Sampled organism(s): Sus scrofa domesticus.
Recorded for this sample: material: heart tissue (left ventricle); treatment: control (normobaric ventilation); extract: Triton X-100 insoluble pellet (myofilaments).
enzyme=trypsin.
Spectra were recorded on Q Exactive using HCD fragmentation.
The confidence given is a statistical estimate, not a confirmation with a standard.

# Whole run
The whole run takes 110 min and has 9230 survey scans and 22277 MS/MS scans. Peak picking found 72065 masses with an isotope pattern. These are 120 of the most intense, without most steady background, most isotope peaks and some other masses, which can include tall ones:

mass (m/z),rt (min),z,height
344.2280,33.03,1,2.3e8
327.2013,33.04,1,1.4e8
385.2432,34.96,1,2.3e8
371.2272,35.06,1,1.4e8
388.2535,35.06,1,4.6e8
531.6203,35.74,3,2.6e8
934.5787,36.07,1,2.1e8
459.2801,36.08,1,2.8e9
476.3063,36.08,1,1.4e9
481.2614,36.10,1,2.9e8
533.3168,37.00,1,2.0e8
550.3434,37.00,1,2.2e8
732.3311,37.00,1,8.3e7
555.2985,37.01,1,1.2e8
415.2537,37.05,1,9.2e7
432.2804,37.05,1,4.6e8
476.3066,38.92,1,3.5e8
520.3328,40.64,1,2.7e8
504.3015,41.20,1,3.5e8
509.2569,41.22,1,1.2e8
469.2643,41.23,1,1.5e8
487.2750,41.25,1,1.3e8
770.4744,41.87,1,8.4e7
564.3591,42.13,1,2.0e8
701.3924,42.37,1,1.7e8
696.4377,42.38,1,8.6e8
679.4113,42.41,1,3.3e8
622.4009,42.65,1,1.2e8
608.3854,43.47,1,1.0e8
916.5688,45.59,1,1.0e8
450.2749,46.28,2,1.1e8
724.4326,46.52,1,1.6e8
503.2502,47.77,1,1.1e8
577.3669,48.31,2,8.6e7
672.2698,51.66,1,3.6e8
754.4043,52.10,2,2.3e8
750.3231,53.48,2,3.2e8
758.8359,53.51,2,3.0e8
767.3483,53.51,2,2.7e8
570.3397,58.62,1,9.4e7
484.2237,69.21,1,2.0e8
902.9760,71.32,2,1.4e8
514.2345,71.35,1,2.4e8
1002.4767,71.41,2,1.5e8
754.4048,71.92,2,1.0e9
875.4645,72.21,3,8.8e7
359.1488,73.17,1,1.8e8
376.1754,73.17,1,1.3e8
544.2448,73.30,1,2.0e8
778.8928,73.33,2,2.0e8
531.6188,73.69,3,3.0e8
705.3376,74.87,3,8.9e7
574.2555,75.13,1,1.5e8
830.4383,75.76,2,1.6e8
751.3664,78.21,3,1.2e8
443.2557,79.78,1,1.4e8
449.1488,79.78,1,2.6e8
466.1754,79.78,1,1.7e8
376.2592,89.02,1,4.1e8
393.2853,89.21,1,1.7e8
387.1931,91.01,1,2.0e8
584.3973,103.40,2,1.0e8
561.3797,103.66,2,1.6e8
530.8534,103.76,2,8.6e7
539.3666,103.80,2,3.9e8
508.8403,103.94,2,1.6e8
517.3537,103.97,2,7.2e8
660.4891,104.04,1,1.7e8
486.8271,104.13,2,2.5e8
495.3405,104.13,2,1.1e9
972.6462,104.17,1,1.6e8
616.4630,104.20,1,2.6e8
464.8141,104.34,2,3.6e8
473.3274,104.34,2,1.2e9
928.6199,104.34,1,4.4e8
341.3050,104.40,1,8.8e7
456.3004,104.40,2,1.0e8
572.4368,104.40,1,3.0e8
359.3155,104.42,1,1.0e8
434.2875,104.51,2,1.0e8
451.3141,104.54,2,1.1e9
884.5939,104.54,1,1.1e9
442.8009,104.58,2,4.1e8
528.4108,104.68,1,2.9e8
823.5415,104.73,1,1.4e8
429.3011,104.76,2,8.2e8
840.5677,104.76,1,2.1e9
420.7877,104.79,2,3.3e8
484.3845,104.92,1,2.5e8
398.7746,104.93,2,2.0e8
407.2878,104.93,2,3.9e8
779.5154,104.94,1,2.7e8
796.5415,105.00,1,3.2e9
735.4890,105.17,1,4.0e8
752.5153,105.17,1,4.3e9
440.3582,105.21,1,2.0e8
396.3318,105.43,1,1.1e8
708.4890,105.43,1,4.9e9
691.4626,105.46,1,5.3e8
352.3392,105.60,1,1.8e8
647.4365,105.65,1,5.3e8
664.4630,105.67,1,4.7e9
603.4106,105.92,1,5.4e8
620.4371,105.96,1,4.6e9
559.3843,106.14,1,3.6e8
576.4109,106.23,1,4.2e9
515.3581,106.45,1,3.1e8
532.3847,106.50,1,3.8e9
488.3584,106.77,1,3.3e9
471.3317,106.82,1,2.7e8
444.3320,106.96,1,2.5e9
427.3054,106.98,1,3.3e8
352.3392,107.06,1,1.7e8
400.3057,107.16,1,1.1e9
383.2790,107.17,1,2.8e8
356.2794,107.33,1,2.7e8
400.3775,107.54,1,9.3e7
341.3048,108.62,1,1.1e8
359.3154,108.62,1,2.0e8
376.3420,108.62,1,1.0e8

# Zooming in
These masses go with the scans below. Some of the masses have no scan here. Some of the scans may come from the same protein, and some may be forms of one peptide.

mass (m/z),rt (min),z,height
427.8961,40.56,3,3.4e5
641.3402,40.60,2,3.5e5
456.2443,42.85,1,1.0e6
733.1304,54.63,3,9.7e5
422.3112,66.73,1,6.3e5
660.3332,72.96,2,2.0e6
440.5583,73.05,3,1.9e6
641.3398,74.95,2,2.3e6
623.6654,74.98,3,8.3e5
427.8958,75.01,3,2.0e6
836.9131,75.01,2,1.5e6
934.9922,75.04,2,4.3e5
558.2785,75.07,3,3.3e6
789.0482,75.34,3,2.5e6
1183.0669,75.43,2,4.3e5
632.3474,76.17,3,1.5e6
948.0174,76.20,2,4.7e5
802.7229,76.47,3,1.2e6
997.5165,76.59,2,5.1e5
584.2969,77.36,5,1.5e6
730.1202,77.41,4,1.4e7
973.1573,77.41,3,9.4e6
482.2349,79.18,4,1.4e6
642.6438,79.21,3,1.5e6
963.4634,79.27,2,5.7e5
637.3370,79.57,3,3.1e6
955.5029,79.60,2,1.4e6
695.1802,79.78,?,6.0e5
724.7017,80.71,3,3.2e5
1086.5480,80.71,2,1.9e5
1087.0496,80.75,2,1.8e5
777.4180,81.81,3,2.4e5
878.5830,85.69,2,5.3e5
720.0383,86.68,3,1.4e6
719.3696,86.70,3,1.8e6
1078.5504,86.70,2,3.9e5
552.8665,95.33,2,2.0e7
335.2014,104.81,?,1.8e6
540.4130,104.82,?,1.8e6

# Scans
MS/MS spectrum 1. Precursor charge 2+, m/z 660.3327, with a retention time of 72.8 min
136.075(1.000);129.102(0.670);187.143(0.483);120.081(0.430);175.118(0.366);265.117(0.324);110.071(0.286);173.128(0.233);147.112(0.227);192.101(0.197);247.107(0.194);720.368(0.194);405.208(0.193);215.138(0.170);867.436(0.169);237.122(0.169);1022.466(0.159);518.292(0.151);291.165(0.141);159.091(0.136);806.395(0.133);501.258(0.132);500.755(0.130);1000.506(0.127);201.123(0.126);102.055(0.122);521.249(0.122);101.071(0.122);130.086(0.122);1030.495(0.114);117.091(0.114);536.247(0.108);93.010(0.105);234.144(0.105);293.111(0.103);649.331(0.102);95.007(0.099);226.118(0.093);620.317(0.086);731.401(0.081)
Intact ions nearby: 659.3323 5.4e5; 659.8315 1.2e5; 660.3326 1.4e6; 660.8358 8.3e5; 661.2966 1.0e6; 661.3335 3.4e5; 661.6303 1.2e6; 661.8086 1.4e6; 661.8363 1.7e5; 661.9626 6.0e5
Candidate peptides:
* KDGSDWILNGSK | 90%
From: Long-chain specific acyl-CoA dehydrogenase, mitochondrial (ACADL, P79274)
Labelled peaks: 129.10 (y1-18); 147.11 (y1); 405.21 (y4); 518.29 (y5); 291.17 (y3); 159.09 (immonium W); 130.09 (y1-17); 234.14 (y2); 226.12 (b2-18)

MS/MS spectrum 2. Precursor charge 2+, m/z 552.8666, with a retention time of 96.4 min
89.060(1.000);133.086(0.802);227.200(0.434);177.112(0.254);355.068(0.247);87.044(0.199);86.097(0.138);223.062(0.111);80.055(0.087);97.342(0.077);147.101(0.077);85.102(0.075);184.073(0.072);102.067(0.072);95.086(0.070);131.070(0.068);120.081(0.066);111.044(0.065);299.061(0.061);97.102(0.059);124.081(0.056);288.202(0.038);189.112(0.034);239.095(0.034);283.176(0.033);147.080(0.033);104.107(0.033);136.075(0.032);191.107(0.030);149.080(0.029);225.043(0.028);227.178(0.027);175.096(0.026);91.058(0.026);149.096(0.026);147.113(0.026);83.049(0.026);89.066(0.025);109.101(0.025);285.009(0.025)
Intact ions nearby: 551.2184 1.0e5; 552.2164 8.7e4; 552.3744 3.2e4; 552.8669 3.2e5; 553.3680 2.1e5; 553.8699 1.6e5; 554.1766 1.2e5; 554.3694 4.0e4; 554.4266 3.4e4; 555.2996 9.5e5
Candidate peptides: no confident match

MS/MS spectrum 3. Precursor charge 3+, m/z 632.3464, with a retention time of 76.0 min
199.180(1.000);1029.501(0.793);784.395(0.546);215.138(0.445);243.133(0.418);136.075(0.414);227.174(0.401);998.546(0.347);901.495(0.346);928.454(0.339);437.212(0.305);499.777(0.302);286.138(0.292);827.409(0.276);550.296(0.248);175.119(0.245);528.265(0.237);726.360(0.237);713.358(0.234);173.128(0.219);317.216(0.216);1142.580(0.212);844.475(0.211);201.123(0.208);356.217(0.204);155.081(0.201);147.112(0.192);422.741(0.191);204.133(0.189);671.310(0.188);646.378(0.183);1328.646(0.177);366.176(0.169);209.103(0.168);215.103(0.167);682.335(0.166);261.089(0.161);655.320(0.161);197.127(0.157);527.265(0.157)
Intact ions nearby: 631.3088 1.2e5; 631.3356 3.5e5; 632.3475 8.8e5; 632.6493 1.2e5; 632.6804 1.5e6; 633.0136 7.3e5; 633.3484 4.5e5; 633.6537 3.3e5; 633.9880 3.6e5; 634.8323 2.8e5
Candidate peptides:
* LDHALYALPGPTTLDLGK | 99%
From: Heat shock protein beta-3 (HSPB3, A0A8D1IH08)
Labelled peaks: 784.40 (b7); 136.08 (immonium Y); 998.55 (y10); 901.50 (y9); 437.21 (b4); 499.78 (y10^2); 286.14 (internal-DLG); 550.30 (b5); 528.27 (internal-PTTLD); 713.36 (b6); 317.22 (y3); 844.48 (y8); 201.12 (a2); 147.11 (y1); 422.74 (y8^2); 204.13 (y2); 646.38 (y6); 366.18 (b3)

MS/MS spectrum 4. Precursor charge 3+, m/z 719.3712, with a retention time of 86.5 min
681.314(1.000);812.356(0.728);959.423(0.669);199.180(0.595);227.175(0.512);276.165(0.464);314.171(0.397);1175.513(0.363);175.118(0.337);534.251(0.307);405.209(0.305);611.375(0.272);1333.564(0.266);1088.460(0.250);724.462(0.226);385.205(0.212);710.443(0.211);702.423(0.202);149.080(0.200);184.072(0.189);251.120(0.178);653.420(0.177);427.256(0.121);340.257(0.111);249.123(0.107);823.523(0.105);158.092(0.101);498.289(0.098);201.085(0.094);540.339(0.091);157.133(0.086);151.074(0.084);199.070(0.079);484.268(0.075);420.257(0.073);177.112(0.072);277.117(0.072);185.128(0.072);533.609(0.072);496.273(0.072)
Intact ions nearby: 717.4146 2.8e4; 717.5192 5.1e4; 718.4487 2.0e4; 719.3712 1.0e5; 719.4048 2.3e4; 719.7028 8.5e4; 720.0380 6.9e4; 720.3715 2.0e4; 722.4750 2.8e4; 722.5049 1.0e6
Candidate peptides:
* LLIAELAVSASEFMFEETR | 99%
From: Long-chain specific acyl-CoA dehydrogenase, mitochondrial (ACADL, P79274)
Labelled peaks: 681.31 (y5); 812.36 (y6); 959.42 (y7); 199.18 (a2); 227.18 (b2); 276.17 (y2); 314.17 (internal-IAE); 1175.51 (y9); 175.12 (y1); 534.25 (y4); 405.21 (y3); 1333.56 (y11); 1088.46 (y8); 724.46 (b7); 385.21 (internal-AELA); 653.42 (b6); 427.26 (internal-LIAE); 340.26 (b3); 249.12 (internal-EF-28); 823.52 (b8); 158.09 (y1-17); 201.09 (internal-AE); 540.34 (b5); 157.13 (internal-IA-28); 277.12 (internal-EF); 185.13 (internal-IA)

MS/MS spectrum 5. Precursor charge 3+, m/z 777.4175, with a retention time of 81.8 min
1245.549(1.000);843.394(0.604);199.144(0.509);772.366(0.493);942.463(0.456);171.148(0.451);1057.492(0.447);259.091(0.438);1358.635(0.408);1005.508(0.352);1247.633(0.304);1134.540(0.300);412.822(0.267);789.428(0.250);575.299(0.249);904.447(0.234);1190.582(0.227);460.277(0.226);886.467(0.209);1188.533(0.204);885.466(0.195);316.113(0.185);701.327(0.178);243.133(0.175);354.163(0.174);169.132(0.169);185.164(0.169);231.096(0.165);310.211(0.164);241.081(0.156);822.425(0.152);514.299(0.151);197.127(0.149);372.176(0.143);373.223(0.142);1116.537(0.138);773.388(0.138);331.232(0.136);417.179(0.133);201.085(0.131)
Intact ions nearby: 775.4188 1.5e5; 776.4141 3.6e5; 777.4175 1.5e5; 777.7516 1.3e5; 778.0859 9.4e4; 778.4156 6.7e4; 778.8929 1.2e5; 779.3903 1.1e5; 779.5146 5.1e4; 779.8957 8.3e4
Candidate peptides:
* EEIFGPVLVVLETDTLDEAIK | 99%
From: Methylmalonate-semialdehyde/malonate-semialdehyde dehydrogenase [acylating], mitochondrial (ALDH6A1, A0A8D1DYX8)
Labelled peaks: 259.09 (b2); 1005.51 (y9); 1247.63 (y11); 1134.54 (y10); 789.43 (y7); 575.30 (y5); 904.45 (y8); 460.28 (y4); 886.47 (b8 iso1); 885.47 (b8); 316.11 (internal-DEA); 354.16 (b3-18); 231.10 (a2); 310.21 (internal-PVL); 241.08 (b2-18); 372.18 (b3); 1116.54 (y10-18); 331.23 (y3)

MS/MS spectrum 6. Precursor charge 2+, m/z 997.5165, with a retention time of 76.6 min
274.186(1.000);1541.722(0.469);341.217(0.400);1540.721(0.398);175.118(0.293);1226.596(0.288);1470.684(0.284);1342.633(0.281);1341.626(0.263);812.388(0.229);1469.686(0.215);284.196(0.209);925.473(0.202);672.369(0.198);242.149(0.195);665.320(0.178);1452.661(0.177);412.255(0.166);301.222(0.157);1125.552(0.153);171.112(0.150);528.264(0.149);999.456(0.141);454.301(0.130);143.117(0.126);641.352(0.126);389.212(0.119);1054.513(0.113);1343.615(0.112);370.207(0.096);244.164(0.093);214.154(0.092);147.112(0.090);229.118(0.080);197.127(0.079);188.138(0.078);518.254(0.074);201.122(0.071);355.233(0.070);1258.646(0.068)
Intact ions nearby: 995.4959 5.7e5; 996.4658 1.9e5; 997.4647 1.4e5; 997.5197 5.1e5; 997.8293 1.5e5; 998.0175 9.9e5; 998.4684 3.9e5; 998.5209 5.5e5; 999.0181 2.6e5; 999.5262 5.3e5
Candidate peptides:
* IGLK[Acetyl]AQDTAELFFEDVR | 90%
From: Long-chain specific acyl-CoA dehydrogenase, mitochondrial (ACADL, P79274)
Labelled peaks: 274.19 (y2); 1541.72 (y13 iso1); 341.22 (internal-GLK[Acetyl]); 1540.72 (y13); 175.12 (y1); 1226.60 (y10); 1470.68 (y12 iso1); 1342.63 (y11 iso1); 1341.63 (y11); 812.39 (y6); 1469.69 (y12); 284.20 (b3); 925.47 (y7); 242.15 (internal-K[Acetyl]A); 665.32 (y5); 1452.66 (y12-17); 412.26 (internal-GLK[Acetyl]A); 1125.55 (y9); 171.11 (b2); 454.30 (b4); 143.12 (a2); 389.21 (y3); 1054.51 (y8); 370.21 (internal-K[Acetyl]AQ); 214.15 (internal-K[Acetyl]A-28); 518.25 (y4); 355.23 (internal-LK[Acetyl]A)

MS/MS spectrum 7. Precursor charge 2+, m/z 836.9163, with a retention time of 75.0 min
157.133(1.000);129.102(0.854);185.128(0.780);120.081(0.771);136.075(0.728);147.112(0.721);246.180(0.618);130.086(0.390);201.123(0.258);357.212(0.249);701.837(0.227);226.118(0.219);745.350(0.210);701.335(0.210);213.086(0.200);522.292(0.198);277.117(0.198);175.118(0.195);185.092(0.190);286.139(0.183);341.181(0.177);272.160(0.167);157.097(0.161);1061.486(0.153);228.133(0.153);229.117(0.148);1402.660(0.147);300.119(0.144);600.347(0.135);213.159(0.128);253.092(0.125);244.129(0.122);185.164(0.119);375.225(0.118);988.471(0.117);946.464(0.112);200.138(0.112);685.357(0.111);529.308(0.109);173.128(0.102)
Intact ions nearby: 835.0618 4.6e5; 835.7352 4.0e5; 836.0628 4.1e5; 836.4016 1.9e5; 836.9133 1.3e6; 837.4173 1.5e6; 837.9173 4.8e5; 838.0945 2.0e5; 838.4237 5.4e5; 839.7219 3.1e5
Candidate peptides:
* AISPDKDNFYFEVK | 99%
From: NAD(P) transhydrogenase, mitochondrial (NNT, A0A8D0XT88)
Labelled peaks: 157.13 (a2); 129.10 (y1-18); 185.13 (b2); 120.08 (immonium F); 136.08 (immonium Y); 147.11 (y1); 246.18 (y2); 130.09 (y1-17); 201.12 (internal-IS); 357.21 (y3-18); 701.84 (y11^2 iso1); 701.34 (y11^2); 213.09 (internal-PD); 522.29 (y4); 277.12 (internal-FE); 185.09 (internal-SP); 341.18 (internal-PDK); 272.16 (b3); 157.10 (internal-SP-28); 1061.49 (y8); 229.12 (internal-EV); 300.12 (internal-SPD); 244.13 (internal-DK); 375.23 (y3); 988.47 (b9); 946.46 (y7); 685.36 (y5); 173.13 (internal-IS-28)

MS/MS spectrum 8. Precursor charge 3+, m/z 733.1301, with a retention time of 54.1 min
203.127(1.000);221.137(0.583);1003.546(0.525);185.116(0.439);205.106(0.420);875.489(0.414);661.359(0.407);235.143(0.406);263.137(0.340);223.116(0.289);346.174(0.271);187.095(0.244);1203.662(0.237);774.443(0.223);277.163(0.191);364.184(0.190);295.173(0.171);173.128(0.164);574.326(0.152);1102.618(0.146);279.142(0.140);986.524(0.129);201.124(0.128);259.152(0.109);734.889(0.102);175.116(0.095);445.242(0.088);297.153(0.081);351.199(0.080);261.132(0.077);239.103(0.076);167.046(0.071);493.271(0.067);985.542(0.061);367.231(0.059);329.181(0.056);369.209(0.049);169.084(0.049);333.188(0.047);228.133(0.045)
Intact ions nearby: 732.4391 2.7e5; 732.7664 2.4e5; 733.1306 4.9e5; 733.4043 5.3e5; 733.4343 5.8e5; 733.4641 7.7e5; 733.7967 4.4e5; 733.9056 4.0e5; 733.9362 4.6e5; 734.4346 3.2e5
Candidate peptides: no reliable match
A peptide near this m/z would explain some peaks: YVTVQTISGTGALR, charge 2, m/z 733.41; its peaks: 263.14 (b2); 364.18 (b3); 574.33 (y6); 661.36 (y7); 774.44 (y8); 875.49 (y9); 1003.55 (y10); 1102.62 (y11); 1203.66 (y12)

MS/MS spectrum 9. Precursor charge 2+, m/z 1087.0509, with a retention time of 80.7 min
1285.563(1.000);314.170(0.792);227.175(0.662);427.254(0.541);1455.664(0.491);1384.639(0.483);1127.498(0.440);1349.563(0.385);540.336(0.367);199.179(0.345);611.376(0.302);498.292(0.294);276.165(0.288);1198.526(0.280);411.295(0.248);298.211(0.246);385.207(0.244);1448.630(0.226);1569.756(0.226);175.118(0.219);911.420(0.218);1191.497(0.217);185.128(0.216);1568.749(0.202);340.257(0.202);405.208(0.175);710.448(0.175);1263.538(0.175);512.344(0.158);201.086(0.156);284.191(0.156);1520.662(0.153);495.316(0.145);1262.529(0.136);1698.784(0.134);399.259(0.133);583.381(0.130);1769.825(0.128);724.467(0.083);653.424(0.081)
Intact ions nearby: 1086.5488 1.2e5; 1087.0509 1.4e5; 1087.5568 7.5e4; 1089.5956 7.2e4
Candidate peptides:
* LLIAELAVSASEFM[Oxidation]FEETR picked at isotope +1 | 99%
From: Long-chain specific acyl-CoA dehydrogenase, mitochondrial (ACADL, P79274)
Labelled peaks: 1285.56 (y11-64); 314.17 (internal-IAE); 227.18 (b2); 427.25 (internal-LIAE); 1455.66 (y13-64); 1384.64 (y12-64); 1127.50 (y9-64); 1349.56 (y11); 540.34 (b5); 199.18 (a2); 276.17 (y2); 1198.53 (y10-64); 411.30 (b4); 298.21 (internal-LIA); 385.21 (internal-AELA); 1448.63 (y12); 1569.76 (y14-64 iso1); 175.12 (y1); 911.42 (y7-64); 1191.50 (y9); 1568.75 (y14-64); 340.26 (b3); 405.21 (y3); 1263.54 (y10 iso1); 512.34 (a5); 1262.53 (y10); 653.42 (b6)

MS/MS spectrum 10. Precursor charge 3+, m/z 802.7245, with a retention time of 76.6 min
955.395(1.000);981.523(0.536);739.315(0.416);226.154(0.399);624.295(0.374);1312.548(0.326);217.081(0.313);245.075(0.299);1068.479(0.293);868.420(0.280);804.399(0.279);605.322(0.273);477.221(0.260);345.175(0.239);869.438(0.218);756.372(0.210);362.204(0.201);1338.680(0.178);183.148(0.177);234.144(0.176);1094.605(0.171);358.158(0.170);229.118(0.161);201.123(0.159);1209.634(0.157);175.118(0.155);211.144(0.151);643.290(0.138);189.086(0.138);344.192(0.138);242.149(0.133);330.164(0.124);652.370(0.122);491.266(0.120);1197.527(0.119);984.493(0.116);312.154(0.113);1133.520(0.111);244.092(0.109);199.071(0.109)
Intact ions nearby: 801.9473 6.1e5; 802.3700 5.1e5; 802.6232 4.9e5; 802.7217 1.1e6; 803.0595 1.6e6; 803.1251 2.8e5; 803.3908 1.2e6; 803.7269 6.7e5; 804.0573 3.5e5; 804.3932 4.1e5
Candidate peptides:
* PKPLSESELIDELSEDFDQSK | 99%
From: Calpastatin (CAST, P12675)
Labelled peaks: 955.40 (y8); 981.52 (b9); 739.32 (y6); 226.15 (b2); 624.30 (y5); 1312.55 (y11); 217.08 (internal-SE); 245.08 (internal-DE); 1068.48 (y9); 605.32 (b11^2); 477.22 (y4); 345.18 (y3-17); 362.20 (y3); 1338.68 (b12); 183.15 (internal-PL-28); 234.14 (y2); 1094.61 (b10); 358.16 (internal-IDE); 229.12 (internal-ID); 201.12 (internal-LS); 1209.63 (b11); 211.14 (internal-PL); 643.29 (internal-PLSESE); 189.09 (internal-SE-28); 344.19 (y3-18); 330.16 (internal-LSE); 652.37 (b6); 491.27 (b9^2); 1197.53 (y10); 312.15 (internal-LSE-18); 244.09 (internal-DQ); 199.07 (internal-SE-18)

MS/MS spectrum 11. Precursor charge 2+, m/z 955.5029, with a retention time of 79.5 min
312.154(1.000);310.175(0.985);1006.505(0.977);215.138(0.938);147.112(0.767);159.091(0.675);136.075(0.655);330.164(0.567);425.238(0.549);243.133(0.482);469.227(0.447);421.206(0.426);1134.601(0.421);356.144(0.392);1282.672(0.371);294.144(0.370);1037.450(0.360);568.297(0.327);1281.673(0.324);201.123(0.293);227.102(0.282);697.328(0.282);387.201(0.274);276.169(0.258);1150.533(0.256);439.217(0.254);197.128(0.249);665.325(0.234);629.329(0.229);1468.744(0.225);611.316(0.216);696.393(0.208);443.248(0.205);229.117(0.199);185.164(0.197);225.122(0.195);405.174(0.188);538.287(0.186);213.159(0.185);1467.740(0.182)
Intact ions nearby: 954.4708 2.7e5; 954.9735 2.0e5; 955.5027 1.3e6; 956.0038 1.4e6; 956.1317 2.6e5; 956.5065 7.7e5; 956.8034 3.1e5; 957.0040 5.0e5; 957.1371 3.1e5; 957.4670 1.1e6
Candidate peptides:
* EISLWFKPEELVEYK | 99%
From: Nucleoside diphosphate kinase B (NME2, Q2EN76)
Labelled peaks: 312.15 (b3-18); 310.18 (y2); 1006.51 (y8); 215.14 (a2); 147.11 (y1); 159.09 (immonium W); 136.08 (immonium Y); 330.16 (b3); 425.24 (b4-18); 243.13 (b2); 469.23 (internal-PEEL); 421.21 (y3-18); 1134.60 (y9); 356.14 (internal-PEE); 1282.67 (y10 iso1); 568.30 (internal-PEELV); 1281.67 (y10); 201.12 (internal-IS); 227.10 (internal-PE); 387.20 (internal-SLW); 276.17 (internal-FK); 439.22 (y3); 629.33 (b5); 1468.74 (y11 iso1); 611.32 (b5-18); 443.25 (b4); 229.12 (internal-VE); 185.16 (internal-LV-28); 225.12 (b2-18); 538.29 (y4); 213.16 (internal-LV); 1467.74 (y11)

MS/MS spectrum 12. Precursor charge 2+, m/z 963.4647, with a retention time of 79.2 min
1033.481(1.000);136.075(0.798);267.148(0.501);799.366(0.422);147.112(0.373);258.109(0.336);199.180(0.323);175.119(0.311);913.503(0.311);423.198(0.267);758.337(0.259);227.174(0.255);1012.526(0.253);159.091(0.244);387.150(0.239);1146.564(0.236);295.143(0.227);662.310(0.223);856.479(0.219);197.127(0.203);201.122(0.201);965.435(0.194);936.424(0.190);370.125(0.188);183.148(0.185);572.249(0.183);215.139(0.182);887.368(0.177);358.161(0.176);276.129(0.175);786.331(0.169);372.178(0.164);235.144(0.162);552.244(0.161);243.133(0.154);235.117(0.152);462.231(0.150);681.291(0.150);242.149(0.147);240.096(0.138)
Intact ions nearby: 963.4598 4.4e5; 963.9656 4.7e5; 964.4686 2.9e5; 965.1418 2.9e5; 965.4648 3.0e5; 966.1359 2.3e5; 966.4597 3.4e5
Candidate peptides:
* FFQEEVIPHHAEWEK | 99%
From: Long-chain specific acyl-CoA dehydrogenase, mitochondrial (ACADL, P79274)
Labelled peaks: 1033.48 (y8); 267.15 (a2); 799.37 (y6); 147.11 (y1); 423.20 (b3); 758.34 (internal-PHHAEW); 159.09 (immonium W); 387.15 (internal-QEE); 1146.56 (y9); 295.14 (b2); 662.31 (y5); 936.42 (y7); 358.16 (internal-EEV); 372.18 (internal-PHH); 552.24 (b4); 462.23 (y3); 681.29 (b5)

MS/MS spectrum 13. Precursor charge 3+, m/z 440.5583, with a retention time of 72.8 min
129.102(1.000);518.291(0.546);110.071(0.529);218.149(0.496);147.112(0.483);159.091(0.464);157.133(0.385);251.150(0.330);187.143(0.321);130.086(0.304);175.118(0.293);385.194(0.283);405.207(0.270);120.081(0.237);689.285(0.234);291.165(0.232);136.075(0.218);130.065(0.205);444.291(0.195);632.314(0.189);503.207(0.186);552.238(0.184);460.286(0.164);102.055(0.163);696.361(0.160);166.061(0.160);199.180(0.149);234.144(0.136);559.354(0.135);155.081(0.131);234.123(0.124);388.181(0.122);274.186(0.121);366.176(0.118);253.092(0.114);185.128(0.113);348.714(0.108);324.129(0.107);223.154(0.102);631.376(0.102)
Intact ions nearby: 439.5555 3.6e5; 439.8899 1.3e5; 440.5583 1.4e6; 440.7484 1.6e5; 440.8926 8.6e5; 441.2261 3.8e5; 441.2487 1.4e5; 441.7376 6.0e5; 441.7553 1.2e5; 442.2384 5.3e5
The same neutral mass as scan 1, at another charge and at about the same time. The peaks in common include that scan's y1, y2, y3, y4 and y5.
Candidate peptides:
* KDGSDWILNGSK | 99%
From: Long-chain specific acyl-CoA dehydrogenase, mitochondrial (ACADL, P79274)
Labelled peaks: 129.10 (y1-18); 518.29 (y5); 147.11 (y1); 159.09 (immonium W); 130.09 (y1-17); 405.21 (y4); 689.29 (b6); 291.17 (y3); 503.21 (b5); 234.14 (y2); 388.18 (b4); 631.38 (y6)

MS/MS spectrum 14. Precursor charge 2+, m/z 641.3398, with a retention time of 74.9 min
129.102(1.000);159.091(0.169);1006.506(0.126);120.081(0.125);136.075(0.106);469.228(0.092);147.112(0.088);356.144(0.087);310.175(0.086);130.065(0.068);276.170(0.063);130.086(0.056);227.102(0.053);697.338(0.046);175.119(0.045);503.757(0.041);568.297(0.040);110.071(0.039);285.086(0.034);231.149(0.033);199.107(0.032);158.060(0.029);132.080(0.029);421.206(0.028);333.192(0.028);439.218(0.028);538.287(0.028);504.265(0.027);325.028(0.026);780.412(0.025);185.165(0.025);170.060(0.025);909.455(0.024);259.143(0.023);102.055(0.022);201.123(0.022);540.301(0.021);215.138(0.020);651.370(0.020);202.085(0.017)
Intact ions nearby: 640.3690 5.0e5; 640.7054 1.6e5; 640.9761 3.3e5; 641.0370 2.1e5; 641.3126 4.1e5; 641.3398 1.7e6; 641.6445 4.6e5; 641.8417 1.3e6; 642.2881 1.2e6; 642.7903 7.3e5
Relative to scan 11, the neutral mass is about 628.33 Da lighter. Shared peaks include scan 11's y1, y2, y3, y4 and y8.
Candidate peptides:
* FKPEELVEYK | 99%
From: Nucleoside diphosphate kinase B (NME2, Q2EN76)
Labelled peaks: 129.10 (y1-18); 1006.51 (y8); 120.08 (immonium F); 136.08 (immonium Y); 469.23 (internal-PEEL); 147.11 (y1); 356.14 (internal-PEE); 310.18 (y2); 276.17 (b2); 130.09 (y1-17); 697.34 (internal-PEELVE); 503.76 (y8^2); 568.30 (internal-PEELV); 421.21 (y3-18); 439.22 (y3); 538.29 (y4); 780.41 (y6); 909.46 (y7); 259.14 (b2-17); 102.06 (immonium E); 651.37 (y5)

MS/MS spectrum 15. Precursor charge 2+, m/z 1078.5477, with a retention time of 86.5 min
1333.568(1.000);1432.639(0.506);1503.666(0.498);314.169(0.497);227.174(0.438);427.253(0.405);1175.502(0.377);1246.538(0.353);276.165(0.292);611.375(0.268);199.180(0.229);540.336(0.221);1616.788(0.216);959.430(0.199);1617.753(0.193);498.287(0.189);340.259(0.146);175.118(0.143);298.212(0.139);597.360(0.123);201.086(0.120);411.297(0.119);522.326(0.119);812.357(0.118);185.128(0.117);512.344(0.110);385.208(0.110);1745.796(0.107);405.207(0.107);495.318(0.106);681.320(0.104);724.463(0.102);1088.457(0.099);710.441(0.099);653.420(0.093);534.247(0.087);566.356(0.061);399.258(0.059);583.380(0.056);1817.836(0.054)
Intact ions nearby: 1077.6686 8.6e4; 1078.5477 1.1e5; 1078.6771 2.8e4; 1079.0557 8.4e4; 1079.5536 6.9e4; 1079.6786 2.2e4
The same neutral mass as scan 4, at another charge and at about the same time. Recurring here: that scan's y3, y4, y5, y6, y7, y8, y9 and y11.
Candidate peptides:
* LLIAELAVSASEFMFEETR | 99%
From: Long-chain specific acyl-CoA dehydrogenase, mitochondrial (ACADL, P79274)
Labelled peaks: 1333.57 (y11); 1432.64 (y12); 1503.67 (y13); 314.17 (internal-IAE); 227.17 (b2); 427.25 (internal-LIAE); 1175.50 (y9); 1246.54 (y10); 276.17 (y2); 199.18 (a2); 540.34 (b5); 959.43 (y7); 340.26 (b3); 175.12 (y1); 298.21 (internal-LIA); 201.09 (internal-AE); 411.30 (b4); 522.33 (b5-18); 812.36 (y6); 185.13 (internal-IA); 512.34 (a5); 385.21 (internal-AELA); 1745.80 (y15); 405.21 (y3); 681.32 (y5); 724.46 (b7); 1088.46 (y8); 653.42 (b6); 534.25 (y4)

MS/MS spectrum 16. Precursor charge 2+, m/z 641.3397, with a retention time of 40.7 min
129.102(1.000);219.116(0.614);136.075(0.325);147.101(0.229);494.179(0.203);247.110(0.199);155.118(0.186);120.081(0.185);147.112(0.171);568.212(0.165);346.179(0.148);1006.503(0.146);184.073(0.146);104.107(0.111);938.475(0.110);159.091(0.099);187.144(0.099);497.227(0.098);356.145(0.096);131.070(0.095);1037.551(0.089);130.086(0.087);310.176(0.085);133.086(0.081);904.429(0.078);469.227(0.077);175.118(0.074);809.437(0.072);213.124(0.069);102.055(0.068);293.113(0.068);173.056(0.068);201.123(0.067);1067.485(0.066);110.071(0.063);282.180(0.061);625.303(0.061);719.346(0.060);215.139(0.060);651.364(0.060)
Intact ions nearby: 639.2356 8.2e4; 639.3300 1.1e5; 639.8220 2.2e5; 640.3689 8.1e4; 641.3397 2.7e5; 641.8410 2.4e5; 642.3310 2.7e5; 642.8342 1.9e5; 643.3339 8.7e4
Same precursor as scan 14, but 34 min earlier. Recurring here: scan 14's y1, y2, y5 and y8.
Candidate peptides:
* FKPEELVEYK | 85%
From: Nucleoside diphosphate kinase B (NME2, Q2EN76)
Labelled peaks: 129.10 (y1-18); 136.08 (immonium Y); 120.08 (immonium F); 147.11 (y1); 1006.50 (y8); 130.09 (y1-17); 310.18 (y2); 102.06 (immonium E); 651.36 (y5)

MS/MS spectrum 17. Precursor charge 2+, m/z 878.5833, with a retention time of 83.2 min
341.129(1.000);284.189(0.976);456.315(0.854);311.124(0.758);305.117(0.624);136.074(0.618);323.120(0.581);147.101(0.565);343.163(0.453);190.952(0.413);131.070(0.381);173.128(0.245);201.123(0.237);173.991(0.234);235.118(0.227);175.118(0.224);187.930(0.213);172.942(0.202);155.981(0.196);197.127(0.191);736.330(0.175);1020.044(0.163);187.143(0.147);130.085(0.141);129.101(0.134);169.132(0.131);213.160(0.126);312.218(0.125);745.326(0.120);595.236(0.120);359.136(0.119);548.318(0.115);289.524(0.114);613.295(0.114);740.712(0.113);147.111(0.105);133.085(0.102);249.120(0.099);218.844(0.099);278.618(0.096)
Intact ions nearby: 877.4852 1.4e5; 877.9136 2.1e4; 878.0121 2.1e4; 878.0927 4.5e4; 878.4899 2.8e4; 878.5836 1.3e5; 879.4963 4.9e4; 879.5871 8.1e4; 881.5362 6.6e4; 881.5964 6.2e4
Candidate peptides: no confident match

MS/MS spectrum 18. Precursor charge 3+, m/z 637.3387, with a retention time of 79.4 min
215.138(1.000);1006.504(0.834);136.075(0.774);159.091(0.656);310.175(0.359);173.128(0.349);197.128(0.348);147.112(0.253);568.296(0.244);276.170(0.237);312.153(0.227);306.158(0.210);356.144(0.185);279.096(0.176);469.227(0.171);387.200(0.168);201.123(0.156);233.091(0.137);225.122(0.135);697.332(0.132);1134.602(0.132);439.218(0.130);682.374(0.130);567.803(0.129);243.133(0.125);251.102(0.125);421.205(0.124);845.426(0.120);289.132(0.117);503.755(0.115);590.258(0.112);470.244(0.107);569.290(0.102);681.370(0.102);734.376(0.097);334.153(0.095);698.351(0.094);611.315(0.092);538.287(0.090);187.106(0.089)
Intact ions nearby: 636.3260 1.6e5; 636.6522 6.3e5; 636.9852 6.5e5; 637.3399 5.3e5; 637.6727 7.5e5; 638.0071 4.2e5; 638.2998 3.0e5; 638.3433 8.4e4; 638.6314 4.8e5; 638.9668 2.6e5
The same neutral mass as scan 11, in a different charge state and at about the same time. The peaks in common include that scan's b2, y1, y2, y3, y4, y8 and y9.
Candidate peptides:
* EISLWFKPEELVEYK | 99%
From: Nucleoside diphosphate kinase B (NME2, Q2EN76)
Labelled peaks: 215.14 (a2); 1006.50 (y8); 136.08 (immonium Y); 159.09 (immonium W); 310.18 (y2); 173.13 (internal-IS-28); 147.11 (y1); 568.30 (internal-PEELV); 276.17 (internal-FK); 312.15 (b3-18); 306.16 (internal-WF-28); 356.14 (internal-PEE); 469.23 (internal-PEEL); 387.20 (internal-SLW); 201.12 (internal-IS); 225.12 (b2-18); 697.33 (internal-PEELVE); 1134.60 (y9); 439.22 (y3); 567.80 (y9^2); 243.13 (b2); 421.21 (y3-18); 503.76 (y8^2); 734.38 (y11^2); 334.15 (internal-WF); 611.32 (b5-18); 538.29 (y4)

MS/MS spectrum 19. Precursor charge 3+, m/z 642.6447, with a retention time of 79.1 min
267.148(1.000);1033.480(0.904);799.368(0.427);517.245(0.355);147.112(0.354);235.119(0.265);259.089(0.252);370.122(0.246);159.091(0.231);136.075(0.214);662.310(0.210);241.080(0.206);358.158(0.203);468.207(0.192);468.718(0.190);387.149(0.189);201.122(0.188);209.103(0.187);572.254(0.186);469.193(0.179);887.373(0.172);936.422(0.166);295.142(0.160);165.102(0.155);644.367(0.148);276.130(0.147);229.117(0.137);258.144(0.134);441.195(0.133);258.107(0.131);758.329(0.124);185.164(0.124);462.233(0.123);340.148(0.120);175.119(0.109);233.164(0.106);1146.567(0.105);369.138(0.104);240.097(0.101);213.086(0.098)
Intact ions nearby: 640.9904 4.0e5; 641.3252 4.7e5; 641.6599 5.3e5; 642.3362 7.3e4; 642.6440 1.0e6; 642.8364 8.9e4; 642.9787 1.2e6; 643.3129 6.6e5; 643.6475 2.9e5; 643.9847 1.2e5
The same neutral mass as scan 12, in a different charge state and at about the same time. Shared peaks include scan 12's b2, y1, y3, y5, y6, y7, y8 and y9.
Candidate peptides:
* FFQEEVIPHHAEWEK | 99%
From: Long-chain specific acyl-CoA dehydrogenase, mitochondrial (ACADL, P79274)
Labelled peaks: 267.15 (a2); 1033.48 (y8); 799.37 (y6); 517.25 (y8^2); 147.11 (y1); 235.12 (internal-PH); 259.09 (internal-EE); 159.09 (immonium W); 662.31 (y5); 241.08 (internal-EE-18); 358.16 (internal-EEV); 468.72 (y7^2); 387.15 (internal-QEE); 201.12 (internal-EV-28); 209.10 (internal-HA); 572.25 (internal-PHHAE); 936.42 (y7); 295.14 (b2); 276.13 (internal-FQ); 229.12 (internal-EV); 258.14 (y2-18); 258.11 (internal-QE); 758.33 (internal-PHHAEW); 462.23 (y3); 340.15 (internal-EEV-18); 1146.57 (y9); 369.14 (internal-QEE-18); 240.10 (internal-QE-18)

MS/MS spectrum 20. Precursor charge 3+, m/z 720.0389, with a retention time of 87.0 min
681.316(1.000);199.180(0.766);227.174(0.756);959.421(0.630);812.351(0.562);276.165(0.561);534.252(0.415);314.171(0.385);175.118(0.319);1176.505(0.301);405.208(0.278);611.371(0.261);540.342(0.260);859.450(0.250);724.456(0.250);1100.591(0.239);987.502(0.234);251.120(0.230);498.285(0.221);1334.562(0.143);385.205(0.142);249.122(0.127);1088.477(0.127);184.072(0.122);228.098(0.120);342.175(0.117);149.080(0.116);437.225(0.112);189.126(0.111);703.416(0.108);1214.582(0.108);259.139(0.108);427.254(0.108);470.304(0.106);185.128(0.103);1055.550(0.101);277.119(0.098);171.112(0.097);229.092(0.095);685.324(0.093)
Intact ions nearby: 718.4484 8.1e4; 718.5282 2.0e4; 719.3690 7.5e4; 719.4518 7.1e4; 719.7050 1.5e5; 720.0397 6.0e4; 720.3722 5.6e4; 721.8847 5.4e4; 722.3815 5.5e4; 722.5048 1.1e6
Candidate peptides:
* LLIAELAVSASEFMFEETR picked at isotope +2 | 99%
From: Long-chain specific acyl-CoA dehydrogenase, mitochondrial (ACADL, P79274)
Labelled peaks: 681.32 (y5); 199.18 (a2); 227.17 (b2); 959.42 (y7); 812.35 (y6); 276.17 (y2); 534.25 (y4); 314.17 (internal-IAE); 175.12 (y1); 405.21 (y3); 540.34 (b5); 724.46 (b7); 385.21 (internal-AELA); 249.12 (internal-EF-28); 1088.48 (y8); 259.14 (y2-17); 427.25 (internal-LIAE); 185.13 (internal-IA); 277.12 (internal-EF); 171.11 (internal-AV)

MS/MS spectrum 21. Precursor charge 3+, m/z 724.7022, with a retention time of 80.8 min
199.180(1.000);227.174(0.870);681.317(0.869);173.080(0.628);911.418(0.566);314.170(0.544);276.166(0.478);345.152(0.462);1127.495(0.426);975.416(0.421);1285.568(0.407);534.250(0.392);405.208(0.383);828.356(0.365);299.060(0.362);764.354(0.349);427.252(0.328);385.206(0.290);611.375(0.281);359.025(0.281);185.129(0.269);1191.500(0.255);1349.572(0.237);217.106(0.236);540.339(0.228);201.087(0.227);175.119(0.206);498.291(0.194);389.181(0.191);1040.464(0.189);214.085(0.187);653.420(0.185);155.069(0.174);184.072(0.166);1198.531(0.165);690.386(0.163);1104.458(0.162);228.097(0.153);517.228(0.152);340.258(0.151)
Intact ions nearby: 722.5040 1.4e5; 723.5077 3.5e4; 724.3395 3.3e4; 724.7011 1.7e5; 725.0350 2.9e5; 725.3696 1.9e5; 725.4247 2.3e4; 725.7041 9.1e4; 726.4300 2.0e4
Compared with scan 4, the neutral mass is about 15.99 Da heavier. The peaks in common include scan 4's b3, b5, b6, y1, y2, y3, y4 and y5. Moved by the same mass: that scan's y6 to 828.36, y7 to 975.42, y8 to 1104.46, y9 to 1191.50, y11 to 1349.57.
Candidate peptides:
* LLIAELAVSASEFM[Oxidation]FEETR | 99%
From: Long-chain specific acyl-CoA dehydrogenase, mitochondrial (ACADL, P79274)
Labelled peaks: 199.18 (a2); 227.17 (b2); 681.32 (y5); 911.42 (y7-64); 314.17 (internal-IAE); 276.17 (y2); 1127.50 (y9-64); 975.42 (y7); 1285.57 (y11-64); 534.25 (y4); 405.21 (y3); 828.36 (y6); 764.35 (y6-64); 427.25 (internal-LIAE); 385.21 (internal-AELA); 185.13 (internal-IA); 1191.50 (y9); 1349.57 (y11); 540.34 (b5); 201.09 (internal-AE); 175.12 (y1); 1040.46 (y8-64); 653.42 (b6); 1198.53 (y10-64); 1104.46 (y8); 517.23 (y4-17); 340.26 (b3)

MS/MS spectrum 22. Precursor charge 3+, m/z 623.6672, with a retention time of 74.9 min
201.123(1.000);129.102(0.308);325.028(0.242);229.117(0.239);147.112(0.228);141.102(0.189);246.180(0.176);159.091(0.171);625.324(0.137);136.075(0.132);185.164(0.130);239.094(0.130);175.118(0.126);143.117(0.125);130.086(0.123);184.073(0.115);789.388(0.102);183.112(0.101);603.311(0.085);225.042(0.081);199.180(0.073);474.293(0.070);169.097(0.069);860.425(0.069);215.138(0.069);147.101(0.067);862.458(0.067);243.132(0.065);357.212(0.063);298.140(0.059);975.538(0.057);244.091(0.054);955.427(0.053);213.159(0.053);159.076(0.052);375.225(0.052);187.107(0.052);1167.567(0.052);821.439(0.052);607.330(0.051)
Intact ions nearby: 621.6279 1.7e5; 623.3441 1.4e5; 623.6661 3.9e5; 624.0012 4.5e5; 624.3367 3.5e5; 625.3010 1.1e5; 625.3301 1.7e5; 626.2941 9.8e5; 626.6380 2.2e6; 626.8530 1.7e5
Candidate peptides:
* DLSATLC[Carbamidomethyl]HDGILVVEVK | 90%
From: Heat shock protein beta-3 (HSPB3, A0A8D1IH08)
Labelled peaks: 201.12 (a2); 129.10 (y1-18); 229.12 (b2); 147.11 (y1); 246.18 (y2); 130.09 (y1-17); 474.29 (y4); 357.21 (y3-18); 298.14 (b3-18); 375.23 (y3)

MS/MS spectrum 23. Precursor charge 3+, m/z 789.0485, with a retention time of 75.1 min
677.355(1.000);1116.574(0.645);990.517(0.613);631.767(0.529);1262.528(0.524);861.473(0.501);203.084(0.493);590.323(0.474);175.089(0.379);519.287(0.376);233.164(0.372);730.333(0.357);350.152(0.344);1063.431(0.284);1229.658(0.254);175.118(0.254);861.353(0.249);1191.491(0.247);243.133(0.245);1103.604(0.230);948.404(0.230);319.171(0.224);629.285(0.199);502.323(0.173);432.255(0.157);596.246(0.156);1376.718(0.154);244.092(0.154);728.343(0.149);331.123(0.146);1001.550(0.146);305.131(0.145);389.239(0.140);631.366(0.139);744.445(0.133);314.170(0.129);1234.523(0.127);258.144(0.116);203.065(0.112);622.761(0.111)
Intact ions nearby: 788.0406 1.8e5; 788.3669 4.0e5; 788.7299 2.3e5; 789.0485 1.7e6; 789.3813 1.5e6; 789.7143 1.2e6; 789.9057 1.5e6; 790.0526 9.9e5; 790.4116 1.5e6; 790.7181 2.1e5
Candidate peptides:
* RVEEDTMSDQALEALSASLGSR | 99%
From: Calpastatin (CAST, P12675)
Labelled peaks: 677.36 (y7); 990.52 (y10); 631.77 (b11^2); 1262.53 (b11); 861.47 (y9); 590.32 (y6); 519.29 (y5); 730.33 (b6); 1063.43 (b9); 175.12 (y1); 1191.49 (b10); 243.13 (internal-LE); 1103.60 (y11); 948.40 (b8); 319.17 (y3); 629.29 (b5); 432.26 (y4); 596.25 (b10^2); 244.09 (internal-DQ); 331.12 (internal-SDQ); 314.17 (internal-ALE); 258.14 (internal-SLG); 203.07 (internal-SD); 622.76 (b11-18^2)

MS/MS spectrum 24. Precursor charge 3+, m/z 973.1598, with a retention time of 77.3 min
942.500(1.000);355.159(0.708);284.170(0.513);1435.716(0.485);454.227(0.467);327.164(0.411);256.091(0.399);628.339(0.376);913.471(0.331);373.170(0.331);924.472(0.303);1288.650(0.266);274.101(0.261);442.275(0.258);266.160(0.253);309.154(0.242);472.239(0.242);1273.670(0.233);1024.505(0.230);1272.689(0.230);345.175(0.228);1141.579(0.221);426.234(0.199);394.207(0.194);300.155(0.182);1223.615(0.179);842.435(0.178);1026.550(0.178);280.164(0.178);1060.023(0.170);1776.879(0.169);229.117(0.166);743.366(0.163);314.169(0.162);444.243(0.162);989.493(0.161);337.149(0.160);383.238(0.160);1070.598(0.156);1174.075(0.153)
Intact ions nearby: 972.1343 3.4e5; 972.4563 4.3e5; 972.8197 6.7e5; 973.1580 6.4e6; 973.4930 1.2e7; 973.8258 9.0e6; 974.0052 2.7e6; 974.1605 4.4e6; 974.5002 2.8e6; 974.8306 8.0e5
Candidate peptides:
* EGSVVVDLAAEAGGNFETTKPGELYVHK | 90%
From: NAD(P) transhydrogenase, mitochondrial (NNT, A0A8D0XT88)
Labelled peaks: 942.50 (y8); 355.16 (b4-18); 284.17 (y2); 454.23 (b5-18); 256.09 (b3-18); 628.34 (y11-17^2); 373.17 (b4); 924.47 (y17^2); 274.10 (b3); 266.16 (y2-18); 472.24 (b5); 1024.51 (y19^2); 1272.69 (y11); 345.18 (a4); 1141.58 (b12); 300.16 (internal-DLA); 1223.62 (y23^2); 1060.02 (y20^2); 1776.88 (y16); 229.12 (internal-DL); 314.17 (internal-VVD); 444.24 (a5); 383.24 (y3); 1070.60 (y9); 1174.08 (y22^2)
Likely co-fragmented peptide: VNPTVFFDIAVDGEPLGR, charge 2, m/z 973.50; its peaks: 442.28 (y4); 743.37 (y7); 842.44 (y8); 913.47 (y9); 1026.55 (y10); 1288.65 (y12); 1435.72 (y13)

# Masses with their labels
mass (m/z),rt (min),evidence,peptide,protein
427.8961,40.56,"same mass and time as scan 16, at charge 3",FKPEELVEYK,NME2
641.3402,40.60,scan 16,FKPEELVEYK,NME2
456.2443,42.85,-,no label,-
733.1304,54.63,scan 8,no label,-
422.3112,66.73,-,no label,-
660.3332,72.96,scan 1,KDGSDWILNGSK,ACADL
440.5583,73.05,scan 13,KDGSDWILNGSK,ACADL
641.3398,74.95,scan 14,FKPEELVEYK,NME2
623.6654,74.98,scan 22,DLSATLC[Carbamidomethyl]HDGILVVEVK,HSPB3
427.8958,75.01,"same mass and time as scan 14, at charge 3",FKPEELVEYK,NME2
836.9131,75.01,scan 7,AISPDKDNFYFEVK,NNT
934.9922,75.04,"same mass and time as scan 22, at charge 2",DLSATLC[Carbamidomethyl]HDGILVVEVK,HSPB3
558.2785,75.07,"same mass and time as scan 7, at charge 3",AISPDKDNFYFEVK,NNT
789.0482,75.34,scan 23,RVEEDTMSDQALEALSASLGSR,CAST
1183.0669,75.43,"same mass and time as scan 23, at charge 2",RVEEDTMSDQALEALSASLGSR,CAST
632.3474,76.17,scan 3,LDHALYALPGPTTLDLGK,HSPB3
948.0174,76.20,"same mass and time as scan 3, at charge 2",LDHALYALPGPTTLDLGK,HSPB3
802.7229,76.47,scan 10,PKPLSESELIDELSEDFDQSK,CAST
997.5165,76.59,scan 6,IGLK[Acetyl]AQDTAELFFEDVR,ACADL
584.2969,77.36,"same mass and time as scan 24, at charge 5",EGSVVVDLAAEAGGNFETTKPGELYVHK,NNT
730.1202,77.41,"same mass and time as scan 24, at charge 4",EGSVVVDLAAEAGGNFETTKPGELYVHK,NNT
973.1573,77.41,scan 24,EGSVVVDLAAEAGGNFETTKPGELYVHK,NNT
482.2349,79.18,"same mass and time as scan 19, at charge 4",FFQEEVIPHHAEWEK,ACADL
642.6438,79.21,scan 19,FFQEEVIPHHAEWEK,ACADL
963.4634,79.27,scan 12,FFQEEVIPHHAEWEK,ACADL
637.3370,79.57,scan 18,EISLWFKPEELVEYK,NME2
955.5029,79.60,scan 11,EISLWFKPEELVEYK,NME2
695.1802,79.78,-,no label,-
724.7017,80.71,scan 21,LLIAELAVSASEFM[Oxidation]FEETR,ACADL
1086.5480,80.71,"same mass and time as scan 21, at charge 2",LLIAELAVSASEFM[Oxidation]FEETR,ACADL
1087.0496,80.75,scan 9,LLIAELAVSASEFM[Oxidation]FEETR picked at isotope +1,ACADL
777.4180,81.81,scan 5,EEIFGPVLVVLETDTLDEAIK,ALDH6A1
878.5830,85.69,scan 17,no label,-
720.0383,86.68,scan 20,LLIAELAVSASEFMFEETR picked at isotope +2,ACADL
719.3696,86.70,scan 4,LLIAELAVSASEFMFEETR,ACADL
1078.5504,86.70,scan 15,LLIAELAVSASEFMFEETR,ACADL
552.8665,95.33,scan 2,"probably a PEG-type polymer or detergent, one of a series 44.026 Da apart in neutral mass",-
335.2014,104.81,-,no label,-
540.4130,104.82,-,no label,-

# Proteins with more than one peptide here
- Scans 1, 4, 6, 9, 12, 13, 15, 19, 20 and 21: 4 peptides of Long-chain specific acyl-CoA dehydrogenase, mitochondrial (ACADL, P79274). These scans cover residues 67-81, 190-201, 251-267 and 293-311 of its 430 residues.
- Scans 3 and 22: 2 peptides of Heat shock protein beta-3 (HSPB3, A0A8D1IH08). These scans cover residues 30-47 and 128-144 of its 150 residues.
- Scans 7 and 24: 2 peptides of NAD(P) transhydrogenase, mitochondrial (NNT, A0A8D0XT88). These scans cover residues 366-393 and 425-438 of its 1113 residues.
- Scans 10 and 23: 2 peptides of Calpastatin (CAST, P12675). These scans cover residues 283-304 and 363-383 of its 713 residues.
- Scans 11, 14, 16 and 18: 2 peptides of Nucleoside diphosphate kinase B (NME2, Q2EN76). These scans cover residues 129-143 of its 152 residues.